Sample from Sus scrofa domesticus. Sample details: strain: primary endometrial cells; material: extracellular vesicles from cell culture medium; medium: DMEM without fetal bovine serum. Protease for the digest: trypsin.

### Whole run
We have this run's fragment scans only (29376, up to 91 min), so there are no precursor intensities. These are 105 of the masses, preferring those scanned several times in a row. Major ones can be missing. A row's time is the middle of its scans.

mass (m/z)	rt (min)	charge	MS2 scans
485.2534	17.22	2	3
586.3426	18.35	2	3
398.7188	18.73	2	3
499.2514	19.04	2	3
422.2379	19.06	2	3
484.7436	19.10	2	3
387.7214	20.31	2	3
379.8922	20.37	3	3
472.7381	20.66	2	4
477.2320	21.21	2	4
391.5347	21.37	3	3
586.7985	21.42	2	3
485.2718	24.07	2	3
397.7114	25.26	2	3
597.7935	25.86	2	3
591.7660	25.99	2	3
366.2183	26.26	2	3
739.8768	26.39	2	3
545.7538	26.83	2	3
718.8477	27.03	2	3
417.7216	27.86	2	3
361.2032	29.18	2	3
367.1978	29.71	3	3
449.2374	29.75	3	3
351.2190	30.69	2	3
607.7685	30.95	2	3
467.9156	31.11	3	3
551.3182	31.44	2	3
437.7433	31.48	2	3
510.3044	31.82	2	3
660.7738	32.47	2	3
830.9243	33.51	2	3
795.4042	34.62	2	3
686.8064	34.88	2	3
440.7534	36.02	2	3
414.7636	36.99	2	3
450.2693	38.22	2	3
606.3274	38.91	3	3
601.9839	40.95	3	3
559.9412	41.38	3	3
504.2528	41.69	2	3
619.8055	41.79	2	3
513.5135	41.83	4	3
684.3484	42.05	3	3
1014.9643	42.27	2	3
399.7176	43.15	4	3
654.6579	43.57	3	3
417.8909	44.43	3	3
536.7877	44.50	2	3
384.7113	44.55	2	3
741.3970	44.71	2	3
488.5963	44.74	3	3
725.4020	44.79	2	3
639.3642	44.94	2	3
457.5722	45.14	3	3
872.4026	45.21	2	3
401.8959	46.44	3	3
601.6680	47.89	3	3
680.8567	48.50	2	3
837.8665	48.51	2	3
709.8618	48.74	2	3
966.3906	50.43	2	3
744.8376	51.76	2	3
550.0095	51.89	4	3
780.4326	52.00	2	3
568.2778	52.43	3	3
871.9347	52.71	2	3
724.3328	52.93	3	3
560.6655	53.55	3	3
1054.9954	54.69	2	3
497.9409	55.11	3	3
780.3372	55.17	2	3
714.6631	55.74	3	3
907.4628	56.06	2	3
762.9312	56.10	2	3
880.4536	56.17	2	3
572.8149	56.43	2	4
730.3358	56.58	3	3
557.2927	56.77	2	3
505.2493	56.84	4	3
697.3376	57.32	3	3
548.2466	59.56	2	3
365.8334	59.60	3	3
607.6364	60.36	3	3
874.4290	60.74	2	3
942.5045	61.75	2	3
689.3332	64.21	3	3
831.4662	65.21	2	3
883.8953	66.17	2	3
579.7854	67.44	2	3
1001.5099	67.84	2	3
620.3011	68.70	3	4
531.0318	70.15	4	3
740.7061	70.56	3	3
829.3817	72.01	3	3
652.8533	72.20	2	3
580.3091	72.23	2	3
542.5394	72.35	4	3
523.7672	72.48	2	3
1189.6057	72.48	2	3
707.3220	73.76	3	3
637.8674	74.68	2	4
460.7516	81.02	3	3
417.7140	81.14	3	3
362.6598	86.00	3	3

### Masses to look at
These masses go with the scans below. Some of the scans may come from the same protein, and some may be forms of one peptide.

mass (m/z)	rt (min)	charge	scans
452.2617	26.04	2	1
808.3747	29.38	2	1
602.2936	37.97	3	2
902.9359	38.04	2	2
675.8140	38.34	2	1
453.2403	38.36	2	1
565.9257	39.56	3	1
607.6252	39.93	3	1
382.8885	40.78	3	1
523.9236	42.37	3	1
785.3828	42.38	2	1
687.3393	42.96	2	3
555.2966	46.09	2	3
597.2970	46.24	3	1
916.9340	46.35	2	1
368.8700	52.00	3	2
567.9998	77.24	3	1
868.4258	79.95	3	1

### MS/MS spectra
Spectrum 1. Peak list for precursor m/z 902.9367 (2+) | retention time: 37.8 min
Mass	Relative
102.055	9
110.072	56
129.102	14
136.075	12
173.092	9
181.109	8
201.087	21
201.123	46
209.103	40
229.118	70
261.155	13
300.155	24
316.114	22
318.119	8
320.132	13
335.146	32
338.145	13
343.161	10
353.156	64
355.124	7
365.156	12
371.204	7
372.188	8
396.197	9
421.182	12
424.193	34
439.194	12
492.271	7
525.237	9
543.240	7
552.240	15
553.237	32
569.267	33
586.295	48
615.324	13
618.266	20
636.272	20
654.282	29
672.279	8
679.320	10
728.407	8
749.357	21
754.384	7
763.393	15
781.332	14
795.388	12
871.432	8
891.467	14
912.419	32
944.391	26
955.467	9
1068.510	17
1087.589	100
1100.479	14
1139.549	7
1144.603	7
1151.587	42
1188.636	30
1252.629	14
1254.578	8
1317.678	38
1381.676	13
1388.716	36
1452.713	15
Peptide call: SQHAETPVYLGATAGM(ox)R
Confidence in the match: 90%
Annotated peaks:
679.320	y7
955.467	y9
1151.587	y11
1252.629	y12
1381.676	y13
1452.713	y14
795.388	y15 2+
353.156	b3
424.193	b4
553.237	b5
654.282	b6
615.324	y7-CH4SO
728.407	y8-CH4SO
891.467	y9-CH4SO
1087.589	y11-CH4SO
1188.636	y12-CH4SO
1317.678	y13-CH4SO
1388.716	y14-CH4SO
763.393	y15-CH4SO 2+
335.146	b3-H2O
636.272	b6-H2O
396.197	a4
525.237	a5
320.132	int(HAE-H2O)
338.145	int(HAE)
439.194	int(HAET)
102.055	imm E
110.072	imm H
136.075	imm Y

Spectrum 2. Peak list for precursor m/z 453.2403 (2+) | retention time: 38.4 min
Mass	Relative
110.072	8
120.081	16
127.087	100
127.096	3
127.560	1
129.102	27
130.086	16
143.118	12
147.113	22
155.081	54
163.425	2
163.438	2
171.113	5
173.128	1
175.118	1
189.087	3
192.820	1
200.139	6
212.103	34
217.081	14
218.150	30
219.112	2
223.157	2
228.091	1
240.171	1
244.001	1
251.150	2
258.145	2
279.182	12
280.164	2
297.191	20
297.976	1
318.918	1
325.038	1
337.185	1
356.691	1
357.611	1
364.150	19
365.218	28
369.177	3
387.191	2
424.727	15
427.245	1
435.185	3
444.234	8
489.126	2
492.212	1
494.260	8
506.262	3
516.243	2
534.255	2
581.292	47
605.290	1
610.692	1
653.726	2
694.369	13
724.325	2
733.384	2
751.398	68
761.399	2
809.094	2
Peptide call: GPGISEFAK
Confidence in the match: 99%
Annotated peaks:
147.113	y1
218.150	y2
365.218	y3
494.260	y4
581.292	y5
694.369	y6
751.398	y7
424.727	y8 2+
155.081	b2
212.103	b3
129.102	y1-H2O
130.086	y1-NH3
200.139	y2-H2O
733.384	y7-H2O
127.087	a2
444.234	precursor-H2O 2+
143.118	int(GI-CO)
171.113	int(GI)
189.087	int(SE-CO)
217.081	int(SE)
219.112	int(FA)
258.145	int(GIS)
364.150	int(SEF)
435.185	int(SEFA)
120.081	imm F

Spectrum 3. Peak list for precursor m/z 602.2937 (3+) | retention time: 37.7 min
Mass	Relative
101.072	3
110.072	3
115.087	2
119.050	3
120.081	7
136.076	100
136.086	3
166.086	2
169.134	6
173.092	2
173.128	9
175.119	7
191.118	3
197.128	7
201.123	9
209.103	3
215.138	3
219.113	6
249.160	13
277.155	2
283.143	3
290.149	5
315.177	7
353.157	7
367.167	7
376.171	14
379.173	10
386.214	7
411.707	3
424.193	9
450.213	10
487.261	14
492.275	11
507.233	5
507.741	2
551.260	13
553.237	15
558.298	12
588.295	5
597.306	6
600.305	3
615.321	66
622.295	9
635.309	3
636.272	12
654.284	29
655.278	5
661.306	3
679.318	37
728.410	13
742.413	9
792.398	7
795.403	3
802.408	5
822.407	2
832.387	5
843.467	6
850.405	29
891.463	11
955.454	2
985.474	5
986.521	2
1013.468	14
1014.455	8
The same neutral mass as scan 1, in a different charge state and at about the same time. Shared peaks include scan 1's b3, b4, b5, b6 and y7.
Peptide call: SQHAETPVYLGATAGM(ox)R
Confidence in the match: 99%
Annotated peaks:
175.119	y1
379.173	y3
450.213	y4
551.260	y5
622.295	y6
679.318	y7
792.398	y8
353.157	b3
424.193	b4
553.237	b5
654.284	b6
376.171	b7 2+
850.405	b8
1013.468	b9
507.233	b9 2+
315.177	y3-CH4SO
386.214	y4-CH4SO
487.261	y5-CH4SO
558.298	y6-CH4SO
615.321	y7-CH4SO
661.306	y7-H2O
891.463	y9-CH4SO
636.272	b6-H2O
367.167	b7-H2O 2+
832.387	b8-H2O
822.407	a8
985.474	a9
169.134	int(PV-CO)
173.092	int(AT)
197.128	int(PV)
209.103	int(HA)
249.160	int(YL-CO)
277.155	int(YL)
101.072	imm Q
110.072	imm H
136.076	imm Y

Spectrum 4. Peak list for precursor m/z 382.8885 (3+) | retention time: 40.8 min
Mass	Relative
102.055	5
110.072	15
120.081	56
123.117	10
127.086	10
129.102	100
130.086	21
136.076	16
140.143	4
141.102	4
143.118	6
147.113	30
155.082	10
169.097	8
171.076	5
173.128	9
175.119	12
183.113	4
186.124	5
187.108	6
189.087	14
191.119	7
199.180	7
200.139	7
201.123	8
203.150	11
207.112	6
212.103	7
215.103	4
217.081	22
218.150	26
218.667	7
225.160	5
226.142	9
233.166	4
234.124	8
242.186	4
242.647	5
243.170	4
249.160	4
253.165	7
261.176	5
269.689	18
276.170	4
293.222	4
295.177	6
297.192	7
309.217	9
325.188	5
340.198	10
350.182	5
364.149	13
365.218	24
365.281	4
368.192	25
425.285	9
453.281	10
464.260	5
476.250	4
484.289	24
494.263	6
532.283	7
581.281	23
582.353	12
Against scan 2, the neutral mass is about 241.18 Da heavier. Shared peaks include that scan's y1, y2, y3 and y4. Moved by the same mass: scan 2's b3 to 453.281 (b5 here).
Peptide call: LKGPGISEFAK
Confidence in the match: 99%
Annotated peaks:
147.113	y1
218.150	y2
365.218	y3
183.113	y3 2+
494.263	y4
242.186	b2
453.281	b5
129.102	y1-H2O
130.086	y1-NH3
200.139	y2-H2O
201.123	y2-NH3
476.250	y4-H2O
225.160	b2-NH3
141.102	b3-H2O 2+
425.285	a5
212.103	int(GPG)
325.188	int(GPGI)
340.198	int(KGPG)
364.149	int(SEF)
102.055	imm E
120.081	imm F

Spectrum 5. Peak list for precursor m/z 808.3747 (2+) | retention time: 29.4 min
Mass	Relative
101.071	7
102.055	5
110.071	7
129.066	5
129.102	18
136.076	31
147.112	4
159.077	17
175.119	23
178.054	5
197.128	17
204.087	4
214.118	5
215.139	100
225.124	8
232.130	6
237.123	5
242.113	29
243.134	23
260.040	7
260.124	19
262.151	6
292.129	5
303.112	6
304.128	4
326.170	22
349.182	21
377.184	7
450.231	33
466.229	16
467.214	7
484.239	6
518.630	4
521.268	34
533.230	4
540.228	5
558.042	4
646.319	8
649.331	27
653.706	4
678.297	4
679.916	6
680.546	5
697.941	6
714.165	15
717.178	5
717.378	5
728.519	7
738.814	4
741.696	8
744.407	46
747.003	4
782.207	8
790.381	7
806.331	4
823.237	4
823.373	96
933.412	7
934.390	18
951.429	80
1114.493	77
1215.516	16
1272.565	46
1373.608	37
Peptide call: EITGTYQC[+71.0371]QATSSR
Confidence in the match: 90%
Annotated peaks:
175.119	y1
262.151	y2
349.182	y3
450.231	y4
521.268	y5
649.331	y6
823.373	y7
951.429	y8
1114.493	y9
1272.565	y11
1373.608	y12
243.134	b2
467.214	y8-H2O 2+
225.124	b2-H2O
326.170	b3-H2O
484.239	b5-H2O
102.055	a1
215.139	a2
159.077	int(TG)
242.113	int(TGT-H2O)
260.124	int(TGT)
292.129	int(YQ)
303.112	int(QC[+71.0371])
101.071	imm Q
136.076	imm Y

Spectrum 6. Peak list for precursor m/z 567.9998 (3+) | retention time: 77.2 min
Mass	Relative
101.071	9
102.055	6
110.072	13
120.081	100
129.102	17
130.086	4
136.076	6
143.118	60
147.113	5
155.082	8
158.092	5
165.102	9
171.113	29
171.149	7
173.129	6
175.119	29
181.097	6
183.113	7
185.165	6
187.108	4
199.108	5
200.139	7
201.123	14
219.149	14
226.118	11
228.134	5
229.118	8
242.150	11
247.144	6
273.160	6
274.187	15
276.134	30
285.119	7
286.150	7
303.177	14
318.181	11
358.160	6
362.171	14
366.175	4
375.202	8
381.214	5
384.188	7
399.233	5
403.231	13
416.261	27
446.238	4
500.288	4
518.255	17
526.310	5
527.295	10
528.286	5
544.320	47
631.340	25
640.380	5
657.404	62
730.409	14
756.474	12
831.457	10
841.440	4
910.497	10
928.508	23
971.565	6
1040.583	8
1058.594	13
Peptide call: GLFQVVSGGTVLQLQR
Confidence in the match: 90%
Annotated peaks:
175.119	y1
303.177	y2
416.261	y3
544.320	y4
657.404	y5
756.474	y6
971.565	y9
1058.594	y10
171.113	b2
318.181	b3
446.238	b4
158.092	y1-NH3
286.150	y2-NH3
399.233	y3-NH3
526.310	y4-H2O
640.380	y5-NH3
1040.583	y10-H2O
527.295	b5-H2O
528.286	b5-NH3
143.118	a2
173.129	int(TV-CO)
183.113	int(TV-H2O)
187.108	int(VS)
200.139	int(QV-CO)
201.123	int(TV)
228.134	int(QV)
242.150	int(LQ)
276.134	int(FQ)
375.202	int(FQV)
101.071	imm Q
120.081	imm F

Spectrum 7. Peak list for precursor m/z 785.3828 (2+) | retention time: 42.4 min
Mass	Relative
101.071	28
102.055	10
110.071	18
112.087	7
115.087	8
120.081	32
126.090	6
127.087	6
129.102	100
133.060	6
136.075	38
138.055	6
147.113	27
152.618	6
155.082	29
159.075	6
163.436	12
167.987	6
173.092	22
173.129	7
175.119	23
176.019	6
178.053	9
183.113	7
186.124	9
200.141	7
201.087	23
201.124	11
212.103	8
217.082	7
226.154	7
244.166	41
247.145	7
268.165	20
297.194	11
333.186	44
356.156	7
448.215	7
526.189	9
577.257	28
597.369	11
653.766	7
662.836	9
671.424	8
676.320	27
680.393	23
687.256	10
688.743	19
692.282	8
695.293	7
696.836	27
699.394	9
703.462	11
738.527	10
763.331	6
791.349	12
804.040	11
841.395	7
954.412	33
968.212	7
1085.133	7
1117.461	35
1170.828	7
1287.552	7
Peptide call: KGPGLYYVDEN(deam)GTR
Confidence in the match: 99%
Annotated peaks:
175.119	y1
333.186	y3
448.215	y4
577.257	y5
692.282	y6
791.349	y7
954.412	y8
186.124	b2
212.103	int(GPG)
268.165	int(PGL)
102.055	imm E
112.087	imm R-NH3
136.075	imm Y

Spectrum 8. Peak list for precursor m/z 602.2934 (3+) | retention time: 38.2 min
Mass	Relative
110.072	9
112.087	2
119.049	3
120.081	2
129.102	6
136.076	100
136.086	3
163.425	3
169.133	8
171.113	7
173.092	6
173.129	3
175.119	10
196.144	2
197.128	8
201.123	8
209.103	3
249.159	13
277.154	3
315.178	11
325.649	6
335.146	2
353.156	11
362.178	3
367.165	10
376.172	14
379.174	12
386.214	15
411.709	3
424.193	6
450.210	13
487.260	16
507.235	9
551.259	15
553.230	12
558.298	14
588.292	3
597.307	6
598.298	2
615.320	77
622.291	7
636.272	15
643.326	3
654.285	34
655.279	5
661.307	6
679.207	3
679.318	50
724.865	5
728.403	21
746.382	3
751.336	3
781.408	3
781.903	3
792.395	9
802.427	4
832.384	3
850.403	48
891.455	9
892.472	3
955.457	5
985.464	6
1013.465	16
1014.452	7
The same neutral mass as scan 1, at another charge and at about the same time. Shared peaks include that scan's b3, b4, b5, b6, y7 and y9.
Peptide call: SQHAETPVYLGATAGM(ox)R
Confidence in the match: 99%
Annotated peaks:
175.119	y1
379.174	y3
450.210	y4
551.259	y5
622.291	y6
679.318	y7
792.395	y8
955.457	y9
353.156	b3
424.193	b4
553.230	b5
654.285	b6
751.336	b7
376.172	b7 2+
850.403	b8
1013.465	b9
507.235	b9 2+
315.178	y3-CH4SO
386.214	y4-CH4SO
487.260	y5-CH4SO
558.298	y6-CH4SO
615.320	y7-CH4SO
661.307	y7-H2O
728.403	y8-CH4SO
335.146	b3-H2O
636.272	b6-H2O
367.165	b7-H2O 2+
832.384	b8-H2O
169.133	int(PV-CO)
171.113	int(LG)
173.092	int(AT)
197.128	int(PV)
209.103	int(HA)
249.159	int(YL-CO)
277.154	int(YL)
110.072	imm H
112.087	imm R-NH3
136.076	imm Y

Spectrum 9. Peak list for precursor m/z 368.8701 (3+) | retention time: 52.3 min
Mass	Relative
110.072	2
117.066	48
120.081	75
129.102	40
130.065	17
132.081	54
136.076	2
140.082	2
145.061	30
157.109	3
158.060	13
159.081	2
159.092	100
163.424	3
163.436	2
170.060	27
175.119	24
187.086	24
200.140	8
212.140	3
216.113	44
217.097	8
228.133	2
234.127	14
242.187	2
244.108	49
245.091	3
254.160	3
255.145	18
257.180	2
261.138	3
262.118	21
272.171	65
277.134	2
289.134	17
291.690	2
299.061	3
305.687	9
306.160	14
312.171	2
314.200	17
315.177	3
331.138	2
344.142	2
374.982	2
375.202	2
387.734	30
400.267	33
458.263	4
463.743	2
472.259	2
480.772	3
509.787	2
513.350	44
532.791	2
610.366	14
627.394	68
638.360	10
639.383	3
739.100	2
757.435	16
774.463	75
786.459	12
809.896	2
Peptide call: SGWFNLKPR
Confidence in the match: 99%
Annotated peaks:
175.119	y1
272.171	y2
400.267	y3
513.350	y4
257.180	y4 2+
627.394	y5
314.200	y5 2+
774.463	y6
387.734	y6 2+
480.772	y7 2+
145.061	b2
331.138	b3
157.109	y1-H2O
254.160	y2-H2O
255.145	y2-NH3
610.366	y5-NH3
305.687	y5-NH3 2+
757.435	y6-NH3
472.259	y7-NH3 2+
117.066	a2
200.140	int(NL-CO)
216.113	int(GW-CO)
228.133	int(NL)
242.187	int(LK)
244.108	int(GW)
262.118	int(FN)
375.202	int(FNL)
120.081	imm F
159.092	imm W

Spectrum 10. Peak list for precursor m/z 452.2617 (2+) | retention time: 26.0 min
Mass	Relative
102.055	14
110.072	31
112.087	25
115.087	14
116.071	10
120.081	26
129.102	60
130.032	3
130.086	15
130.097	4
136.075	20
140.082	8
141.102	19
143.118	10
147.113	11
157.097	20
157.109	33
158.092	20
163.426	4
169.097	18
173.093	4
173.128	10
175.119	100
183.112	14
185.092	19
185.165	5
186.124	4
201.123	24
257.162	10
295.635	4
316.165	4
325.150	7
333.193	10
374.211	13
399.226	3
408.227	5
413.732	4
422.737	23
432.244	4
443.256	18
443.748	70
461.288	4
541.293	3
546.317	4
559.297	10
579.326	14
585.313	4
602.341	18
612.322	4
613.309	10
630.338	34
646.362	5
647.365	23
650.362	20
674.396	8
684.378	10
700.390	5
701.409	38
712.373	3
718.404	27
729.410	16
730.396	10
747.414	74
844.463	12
Peptide call: RPAFSAVR
Confidence in the match: 99%
Annotated peaks:
175.119	y1
579.326	y5
650.362	y6
747.414	y7
374.211	y7 2+
559.297	b5
630.338	b6
729.410	b7
157.109	y1-H2O
158.092	y1-NH3
257.162	y2-NH3
730.396	y7-NH3
541.293	b5-H2O
612.322	b6-H2O
613.309	b6-NH3
712.373	b7-NH3
602.341	a6
701.409	a7
443.256	precursor-H2O 2+
443.748	precursor-NH3 2+
141.102	int(PA-CO)
169.097	int(PA)
316.165	int(PAF)
112.087	imm R-NH3
120.081	imm F

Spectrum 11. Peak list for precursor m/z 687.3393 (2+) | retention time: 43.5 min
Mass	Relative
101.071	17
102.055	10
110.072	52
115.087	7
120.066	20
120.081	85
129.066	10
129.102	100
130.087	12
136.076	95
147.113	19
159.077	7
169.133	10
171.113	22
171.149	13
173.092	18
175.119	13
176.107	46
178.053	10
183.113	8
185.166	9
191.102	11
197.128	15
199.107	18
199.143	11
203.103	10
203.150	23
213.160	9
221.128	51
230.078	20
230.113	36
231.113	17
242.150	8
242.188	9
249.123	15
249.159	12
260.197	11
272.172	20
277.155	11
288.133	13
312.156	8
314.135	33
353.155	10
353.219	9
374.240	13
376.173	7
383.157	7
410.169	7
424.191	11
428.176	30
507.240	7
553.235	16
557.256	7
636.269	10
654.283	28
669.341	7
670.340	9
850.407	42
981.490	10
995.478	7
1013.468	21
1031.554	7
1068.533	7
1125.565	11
Compared with scan 8, this peptide measures about 431.19 Da lighter. The peaks in common include that scan's b3, b4, b5, b6, b7 2+, b8, b9 and b9 2+. Shifted by that mass: that scan's y5 to 120.066 (y1 here), y6 to 191.102 (y2 here).
Peptide call: SQHAETPVYLGAT
Confidence in the match: 99%
Annotated peaks:
120.066	y1
191.102	y2
353.155	b3
424.191	b4
553.235	b5
654.283	b6
376.173	b7 2+
850.407	b8
1013.468	b9
507.240	b9 2+
102.055	y1-H2O
173.092	y2-H2O
230.113	y3-H2O
636.269	b6-H2O
242.150	int(LGA)
101.071	imm Q
110.072	imm H
136.076	imm Y

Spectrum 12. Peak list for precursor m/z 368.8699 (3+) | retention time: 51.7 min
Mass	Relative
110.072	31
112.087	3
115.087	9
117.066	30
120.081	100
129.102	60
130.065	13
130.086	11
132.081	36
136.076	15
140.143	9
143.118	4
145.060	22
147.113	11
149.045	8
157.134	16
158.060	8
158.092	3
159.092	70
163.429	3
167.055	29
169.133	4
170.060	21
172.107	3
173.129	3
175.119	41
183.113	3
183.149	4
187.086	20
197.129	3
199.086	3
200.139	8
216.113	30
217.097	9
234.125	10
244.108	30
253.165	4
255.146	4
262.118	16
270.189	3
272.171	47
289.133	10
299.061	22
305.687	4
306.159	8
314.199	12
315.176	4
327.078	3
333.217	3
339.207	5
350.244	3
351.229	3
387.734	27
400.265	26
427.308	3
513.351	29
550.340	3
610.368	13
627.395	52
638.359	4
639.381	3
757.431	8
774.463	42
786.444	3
The same precursor as scan 9. Recurring here: scan 9's y1, y2, y3, y4, y5, y5 2+, y6 and y6 2+.
Peptide call: SGWFNLKPR
Confidence in the match: 99%
Annotated peaks:
175.119	y1
272.171	y2
400.265	y3
513.351	y4
627.395	y5
314.199	y5 2+
774.463	y6
387.734	y6 2+
145.060	b2
158.092	y1-NH3
255.146	y2-NH3
610.368	y5-NH3
305.687	y5-NH3 2+
757.431	y6-NH3
117.066	a2
216.113	int(GW-CO)
234.125	int(FN-CO)
244.108	int(GW)
262.118	int(FN)
112.087	imm R-NH3
120.081	imm F
159.092	imm W

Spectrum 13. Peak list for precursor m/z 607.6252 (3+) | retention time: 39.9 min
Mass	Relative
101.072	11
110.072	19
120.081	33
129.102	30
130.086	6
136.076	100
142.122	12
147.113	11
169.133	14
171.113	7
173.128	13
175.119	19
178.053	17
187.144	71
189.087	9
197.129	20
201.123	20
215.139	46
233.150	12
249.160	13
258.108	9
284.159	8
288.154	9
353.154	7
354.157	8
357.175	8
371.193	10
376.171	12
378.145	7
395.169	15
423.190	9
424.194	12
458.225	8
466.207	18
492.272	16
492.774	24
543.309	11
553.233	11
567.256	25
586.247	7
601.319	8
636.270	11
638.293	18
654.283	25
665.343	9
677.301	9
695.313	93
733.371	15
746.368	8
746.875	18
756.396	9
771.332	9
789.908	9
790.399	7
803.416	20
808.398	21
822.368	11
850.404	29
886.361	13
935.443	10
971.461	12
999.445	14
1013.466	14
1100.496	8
Relative to scan 3, the neutral mass is about 15.99 Da heavier. Recurring here: scan 3's b3, b4, b5, b6, b7 2+, b8, b9 and y1. Moved by the same mass: that scan's y3 to 395.169, y4 to 466.207, y5 to 567.256, y6 to 638.293, y7 to 695.313.
Peptide call: SQHAETPVYLGATAGM(diox)R
Confidence in the match: 85%
Annotated peaks:
175.119	y1
395.169	y3
466.207	y4
567.256	y5
638.293	y6
695.313	y7
808.398	y8
971.461	y9
353.154	b3
424.194	b4
553.233	b5
654.283	b6
376.171	b7 2+
850.404	b8
1013.466	b9
378.145	y3-NH3
677.301	y7-H2O
636.270	b6-H2O
169.133	int(PV-CO)
171.113	int(LG)
197.129	int(PV)
101.072	imm Q
110.072	imm H
136.076	imm Y

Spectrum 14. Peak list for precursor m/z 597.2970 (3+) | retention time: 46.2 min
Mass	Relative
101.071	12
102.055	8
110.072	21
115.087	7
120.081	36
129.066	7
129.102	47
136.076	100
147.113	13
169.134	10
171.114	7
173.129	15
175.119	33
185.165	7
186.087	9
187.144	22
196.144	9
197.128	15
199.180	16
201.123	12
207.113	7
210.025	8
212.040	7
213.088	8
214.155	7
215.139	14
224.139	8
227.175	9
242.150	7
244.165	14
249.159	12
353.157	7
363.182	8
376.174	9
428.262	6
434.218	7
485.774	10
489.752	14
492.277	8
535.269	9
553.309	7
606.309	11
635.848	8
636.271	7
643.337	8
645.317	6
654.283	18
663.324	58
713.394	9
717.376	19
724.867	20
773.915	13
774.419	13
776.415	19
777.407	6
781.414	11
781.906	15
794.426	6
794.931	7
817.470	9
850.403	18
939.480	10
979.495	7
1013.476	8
Peptide call: SQHAETPVYLGATAGMR via the M+1 peak
Confidence in the match: 99%
Annotated peaks:
175.119	y1
363.182	y3
434.218	y4
535.269	y5
606.309	y6
663.324	y7
776.415	y8
939.480	y9
353.157	b3
654.283	b6
376.174	b7 2+
850.403	b8
1013.476	b9
645.317	y7-H2O
636.271	b6-H2O
242.150	int(LGA)
101.071	imm Q
102.055	imm E
110.072	imm H
136.076	imm Y

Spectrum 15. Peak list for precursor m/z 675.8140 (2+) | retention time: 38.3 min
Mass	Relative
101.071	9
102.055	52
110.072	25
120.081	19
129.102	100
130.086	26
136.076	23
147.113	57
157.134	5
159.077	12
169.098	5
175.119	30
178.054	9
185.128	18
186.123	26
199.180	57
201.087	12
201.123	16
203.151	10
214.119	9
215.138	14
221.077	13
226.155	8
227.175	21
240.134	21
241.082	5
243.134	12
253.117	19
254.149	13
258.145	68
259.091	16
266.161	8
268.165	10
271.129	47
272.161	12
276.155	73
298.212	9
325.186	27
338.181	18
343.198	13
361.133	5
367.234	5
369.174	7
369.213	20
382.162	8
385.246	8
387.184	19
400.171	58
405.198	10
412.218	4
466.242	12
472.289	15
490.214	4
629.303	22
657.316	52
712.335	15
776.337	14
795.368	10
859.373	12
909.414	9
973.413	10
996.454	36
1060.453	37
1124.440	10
Peptide call: LLSNM(ox)M(ox)YQYR
Confidence in the match: 99%
Annotated peaks:
175.119	y1
338.181	y2
466.242	y3
629.303	y4
776.337	y5
1124.440	y8
227.175	b2
859.373	y6-CH4SO
973.413	y7-CH4SO
1060.453	y8-CH4SO
199.180	a2
101.071	imm Q
136.076	imm Y

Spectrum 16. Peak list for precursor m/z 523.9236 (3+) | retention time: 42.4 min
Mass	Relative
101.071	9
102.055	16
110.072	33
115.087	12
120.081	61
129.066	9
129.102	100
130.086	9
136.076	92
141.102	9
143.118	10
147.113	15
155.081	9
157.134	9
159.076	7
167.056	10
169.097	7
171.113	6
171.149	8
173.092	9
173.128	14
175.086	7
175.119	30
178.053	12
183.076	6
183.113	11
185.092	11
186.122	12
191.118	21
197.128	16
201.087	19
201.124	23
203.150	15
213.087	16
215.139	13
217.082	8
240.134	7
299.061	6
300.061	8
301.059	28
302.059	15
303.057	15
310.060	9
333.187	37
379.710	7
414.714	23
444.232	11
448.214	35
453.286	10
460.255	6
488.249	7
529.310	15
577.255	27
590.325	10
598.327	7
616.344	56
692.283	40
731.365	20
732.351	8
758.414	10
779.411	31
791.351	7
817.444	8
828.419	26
The same neutral mass as scan 7, at another charge and at about the same time. Shared peaks include that scan's b2, y1, y3, y4, y5, y6 and y7.
Peptide call: KGPGLYYVDEN(deam)GTR
Confidence in the match: 99%
Annotated peaks:
175.119	y1
333.187	y3
448.214	y4
577.255	y5
692.283	y6
791.351	y7
186.122	b2
453.286	b5
616.344	b6
779.411	b7
169.097	b2-NH3
598.327	b6-H2O
488.249	b9-H2O 2+
102.055	imm E
136.076	imm Y

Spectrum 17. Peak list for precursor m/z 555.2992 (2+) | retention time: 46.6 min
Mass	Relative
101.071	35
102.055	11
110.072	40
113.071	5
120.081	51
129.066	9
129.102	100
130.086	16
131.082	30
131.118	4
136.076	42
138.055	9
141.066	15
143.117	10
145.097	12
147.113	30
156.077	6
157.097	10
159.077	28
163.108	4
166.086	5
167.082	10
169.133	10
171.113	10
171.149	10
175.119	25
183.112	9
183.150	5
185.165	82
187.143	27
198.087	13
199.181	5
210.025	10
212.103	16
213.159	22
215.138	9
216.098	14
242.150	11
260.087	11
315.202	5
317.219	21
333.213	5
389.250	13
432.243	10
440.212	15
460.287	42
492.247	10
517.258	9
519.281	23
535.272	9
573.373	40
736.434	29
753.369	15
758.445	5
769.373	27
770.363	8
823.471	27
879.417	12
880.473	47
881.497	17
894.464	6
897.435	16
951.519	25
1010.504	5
Peptide call: ASAGSYIATLR
Confidence in the match: 99%
Annotated peaks:
175.119	y1
389.250	y3
460.287	y4
573.373	y5
736.434	y6
823.471	y7
880.473	y8
951.519	y9
159.077	b2
432.243	y8-NH3 2+
141.066	b2-H2O
212.103	b3-H2O
131.082	a2
198.087	int(SAG-H2O)
216.098	int(SAG)
136.076	imm Y

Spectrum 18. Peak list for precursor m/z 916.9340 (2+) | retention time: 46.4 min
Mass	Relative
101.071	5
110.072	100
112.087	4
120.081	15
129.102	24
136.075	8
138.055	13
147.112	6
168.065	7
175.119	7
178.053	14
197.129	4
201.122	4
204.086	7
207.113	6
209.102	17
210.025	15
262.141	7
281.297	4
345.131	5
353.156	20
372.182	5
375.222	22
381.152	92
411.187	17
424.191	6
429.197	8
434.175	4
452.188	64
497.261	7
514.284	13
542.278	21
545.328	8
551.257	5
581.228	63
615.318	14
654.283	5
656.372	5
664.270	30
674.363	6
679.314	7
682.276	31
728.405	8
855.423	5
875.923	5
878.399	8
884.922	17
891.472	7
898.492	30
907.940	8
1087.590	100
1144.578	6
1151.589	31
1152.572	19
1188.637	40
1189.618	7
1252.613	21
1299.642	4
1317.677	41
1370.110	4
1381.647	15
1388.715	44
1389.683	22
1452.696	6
Peptide call: (fo)-SQHAETPVYLGATAGM(ox)R
Confidence in the match: 40%
Runners-up: S(fo)QHAETPVYLGATAGM(ox)R (confidence 40%)
Annotated peaks for the first candidate:
175.119	y1
551.257	y5
679.314	y7
1151.589	y11
1252.613	y12
1452.696	y14
381.152	b3
452.188	b4
581.228	b5
682.276	b6
878.399	b8
615.318	y7-CH4SO
728.405	y8-CH4SO
1087.590	y11-CH4SO
1188.637	y12-CH4SO
1317.677	y13-CH4SO
1388.715	y14-CH4SO
434.175	b4-H2O
664.270	b6-H2O
353.156	a3
424.191	a4
654.283	a6
907.940	precursor-H2O 2+
197.129	int(PV)
209.102	int(HA)
101.071	imm Q
110.072	imm H
112.087	imm R-NH3
136.075	imm Y

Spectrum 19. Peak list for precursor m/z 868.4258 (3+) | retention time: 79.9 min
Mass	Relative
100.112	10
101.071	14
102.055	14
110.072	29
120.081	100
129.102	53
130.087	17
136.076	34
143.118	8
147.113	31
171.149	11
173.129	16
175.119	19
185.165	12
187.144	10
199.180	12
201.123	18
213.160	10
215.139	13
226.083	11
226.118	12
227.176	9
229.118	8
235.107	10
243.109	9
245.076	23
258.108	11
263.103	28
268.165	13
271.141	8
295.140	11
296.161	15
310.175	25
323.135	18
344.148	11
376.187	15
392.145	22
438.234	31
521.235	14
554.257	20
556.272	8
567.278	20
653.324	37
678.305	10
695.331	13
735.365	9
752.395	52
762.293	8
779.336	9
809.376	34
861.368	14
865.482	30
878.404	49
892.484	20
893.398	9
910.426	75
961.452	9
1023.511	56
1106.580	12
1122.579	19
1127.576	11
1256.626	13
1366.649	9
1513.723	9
Peptide call: (pyro)-QNPPTSGNVVIFDEVITNQEGAYK
Confidence in the match: 99%
Annotated peaks:
147.113	y1
310.175	y2
438.234	y4
567.278	y5
695.331	y6
809.376	y7
910.426	y8
1023.511	y9
1122.579	y10
1366.649	y12
1513.723	y13
226.083	b2
323.135	b3
521.235	b5
779.336	b8
878.404	b9
129.102	y1-H2O
130.087	y1-NH3
678.305	y6-NH3
893.398	y8-NH3
861.368	b9-NH3
295.140	a3
185.165	int(VI-CO)
187.144	int(IT-CO)
201.123	int(EV-CO)
213.160	int(VI)
215.139	int(IT)
229.118	int(EV)
235.107	int(AY)
243.109	int(NQ)
245.076	int(DE)
258.108	int(QE)
263.103	int(FD)
271.141	int(GNV)
296.161	int(PPT)
376.187	int(IFD)
392.145	int(FDE)
554.257	int(PPTSGN)
556.272	int(PTSGNV)
101.071	imm Q
102.055	imm E
120.081	imm F
136.076	imm Y

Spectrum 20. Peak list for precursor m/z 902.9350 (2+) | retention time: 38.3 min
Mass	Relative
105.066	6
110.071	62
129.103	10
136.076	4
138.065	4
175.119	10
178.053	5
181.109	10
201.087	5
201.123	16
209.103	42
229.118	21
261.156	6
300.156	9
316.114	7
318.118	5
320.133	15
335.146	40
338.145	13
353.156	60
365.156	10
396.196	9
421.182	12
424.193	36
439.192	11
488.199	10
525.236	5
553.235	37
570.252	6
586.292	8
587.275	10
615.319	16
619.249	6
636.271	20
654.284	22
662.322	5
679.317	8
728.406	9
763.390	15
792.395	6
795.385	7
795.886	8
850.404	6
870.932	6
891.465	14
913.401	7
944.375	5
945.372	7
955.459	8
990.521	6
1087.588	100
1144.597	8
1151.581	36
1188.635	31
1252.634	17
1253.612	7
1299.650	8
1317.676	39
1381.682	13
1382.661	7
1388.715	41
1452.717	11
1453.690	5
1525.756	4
The same neutral mass as scan 8, in a different charge state and at about the same time. Recurring here: scan 8's b4, b5, b6, b8, y1, y7, y8 and y9.
Peptide call: SQHAETPVYLGATAGM(ox)R
Confidence in the match: 99%
Annotated peaks:
175.119	y1
679.317	y7
792.395	y8
955.459	y9
1151.581	y11
1252.634	y12
1381.682	y13
1452.717	y14
795.385	y15 2+
353.156	b3
424.193	b4
553.235	b5
654.284	b6
850.404	b8
615.319	y7-CH4SO
728.406	y8-CH4SO
891.465	y9-CH4SO
1087.588	y11-CH4SO
1188.635	y12-CH4SO
1317.676	y13-CH4SO
1388.715	y14-CH4SO
763.390	y15-CH4SO 2+
335.146	b3-H2O
636.271	b6-H2O
396.196	a4
525.236	a5
870.932	precursor-CH4SO 2+
320.133	int(HAE-H2O)
338.145	int(HAE)
439.192	int(HAET)
110.071	imm H
136.076	imm Y
795.886	y15 2+ 13C

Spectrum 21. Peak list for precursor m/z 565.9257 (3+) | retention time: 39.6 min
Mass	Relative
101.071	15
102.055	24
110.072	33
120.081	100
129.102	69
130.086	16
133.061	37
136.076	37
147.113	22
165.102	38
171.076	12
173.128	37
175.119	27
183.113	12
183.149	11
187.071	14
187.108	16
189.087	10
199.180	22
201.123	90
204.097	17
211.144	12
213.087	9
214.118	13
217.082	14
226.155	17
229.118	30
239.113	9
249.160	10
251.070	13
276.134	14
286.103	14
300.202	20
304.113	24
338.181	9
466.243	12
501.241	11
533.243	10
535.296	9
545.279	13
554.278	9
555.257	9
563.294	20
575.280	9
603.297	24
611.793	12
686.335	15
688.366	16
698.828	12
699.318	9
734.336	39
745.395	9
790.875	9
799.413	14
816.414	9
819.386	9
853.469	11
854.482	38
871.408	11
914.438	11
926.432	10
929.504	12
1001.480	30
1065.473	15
Peptide call: VESTDVSDLM(ox)HQYR
Confidence in the match: 90%
Annotated peaks:
175.119	y1
338.181	y2
466.243	y3
603.297	y4
1065.473	y8
533.243	y8 2+
734.336	y12 2+
229.118	b2
686.335	y5-CH4SO
1001.480	y8-CH4SO
501.241	y8-CH4SO 2+
201.123	a2
286.103	int(STD-H2O)
304.113	int(STD)
101.071	imm Q
102.055	imm E
110.072	imm H
136.076	imm Y

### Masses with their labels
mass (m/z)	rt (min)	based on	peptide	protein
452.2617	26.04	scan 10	RPAFSAVR	C1QA
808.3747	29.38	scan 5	EITGTYQC[+71.0371]QATSSR	ICAM1
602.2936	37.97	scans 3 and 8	SQHAETPVYLGATAGM(ox)R	ENTPD1
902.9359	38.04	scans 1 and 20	SQHAETPVYLGATAGM(ox)R	ENTPD1
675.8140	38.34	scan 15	LLSNM(ox)M(ox)YQYR	Proteasome subunit beta (A0A480YVH7)
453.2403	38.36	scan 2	GPGISEFAK	ENTPD1
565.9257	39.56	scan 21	VESTDVSDLM(ox)HQYR	Proteasome subunit beta (A0A480YVH7)
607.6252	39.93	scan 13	SQHAETPVYLGATAGM(diox)R	ENTPD1
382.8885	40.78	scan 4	LKGPGISEFAK	ENTPD1
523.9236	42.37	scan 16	KGPGLYYVDEN(deam)GTR	Proteasome subunit beta (A0A480YVH7)
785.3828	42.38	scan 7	KGPGLYYVDEN(deam)GTR	Proteasome subunit beta (A0A480YVH7)
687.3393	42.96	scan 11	SQHAETPVYLGAT	ENTPD1
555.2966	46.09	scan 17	ASAGSYIATLR	Proteasome subunit beta (A0A480YVH7)
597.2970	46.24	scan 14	SQHAETPVYLGATAGMR via the M+1 peak	ENTPD1
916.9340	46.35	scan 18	(fo)-SQHAETPVYLGATAGM(ox)R (only a guess)	ENTPD1, if the peptide is right
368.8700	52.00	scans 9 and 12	SGWFNLKPR	ENTPD1
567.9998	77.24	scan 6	GLFQVVSGGTVLQLQR	C1QA
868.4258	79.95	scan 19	(pyro)-QNPPTSGNVVIFDEVITNQEGAYK	C1QA

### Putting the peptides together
- Scans 1, 2, 3, 4, 8, 9, 11, 12, 13, 14 and 20: 5 peptides of Ectonucleoside triphosphate diphosphohydrolase 1 (ENTPD1, Q9MYU4). These scans cover residues 86-96, 119-135 and 193-201 of its 510 residues. Scan 18 may belong here too.
- Scans 6, 10 and 19: 3 peptides of Complement C1q subcomponent subunit A (C1QA, Q69DL0). These scans cover residues 116-147 and 198-213 of its 247 residues.
- Scans 7, 15, 16, 17 and 21: 4 peptides of Proteasome subunit beta (A0A480YVH7). These scans cover residues 92-102, 154-163, 179-192 and 259-272 of its 276 residues.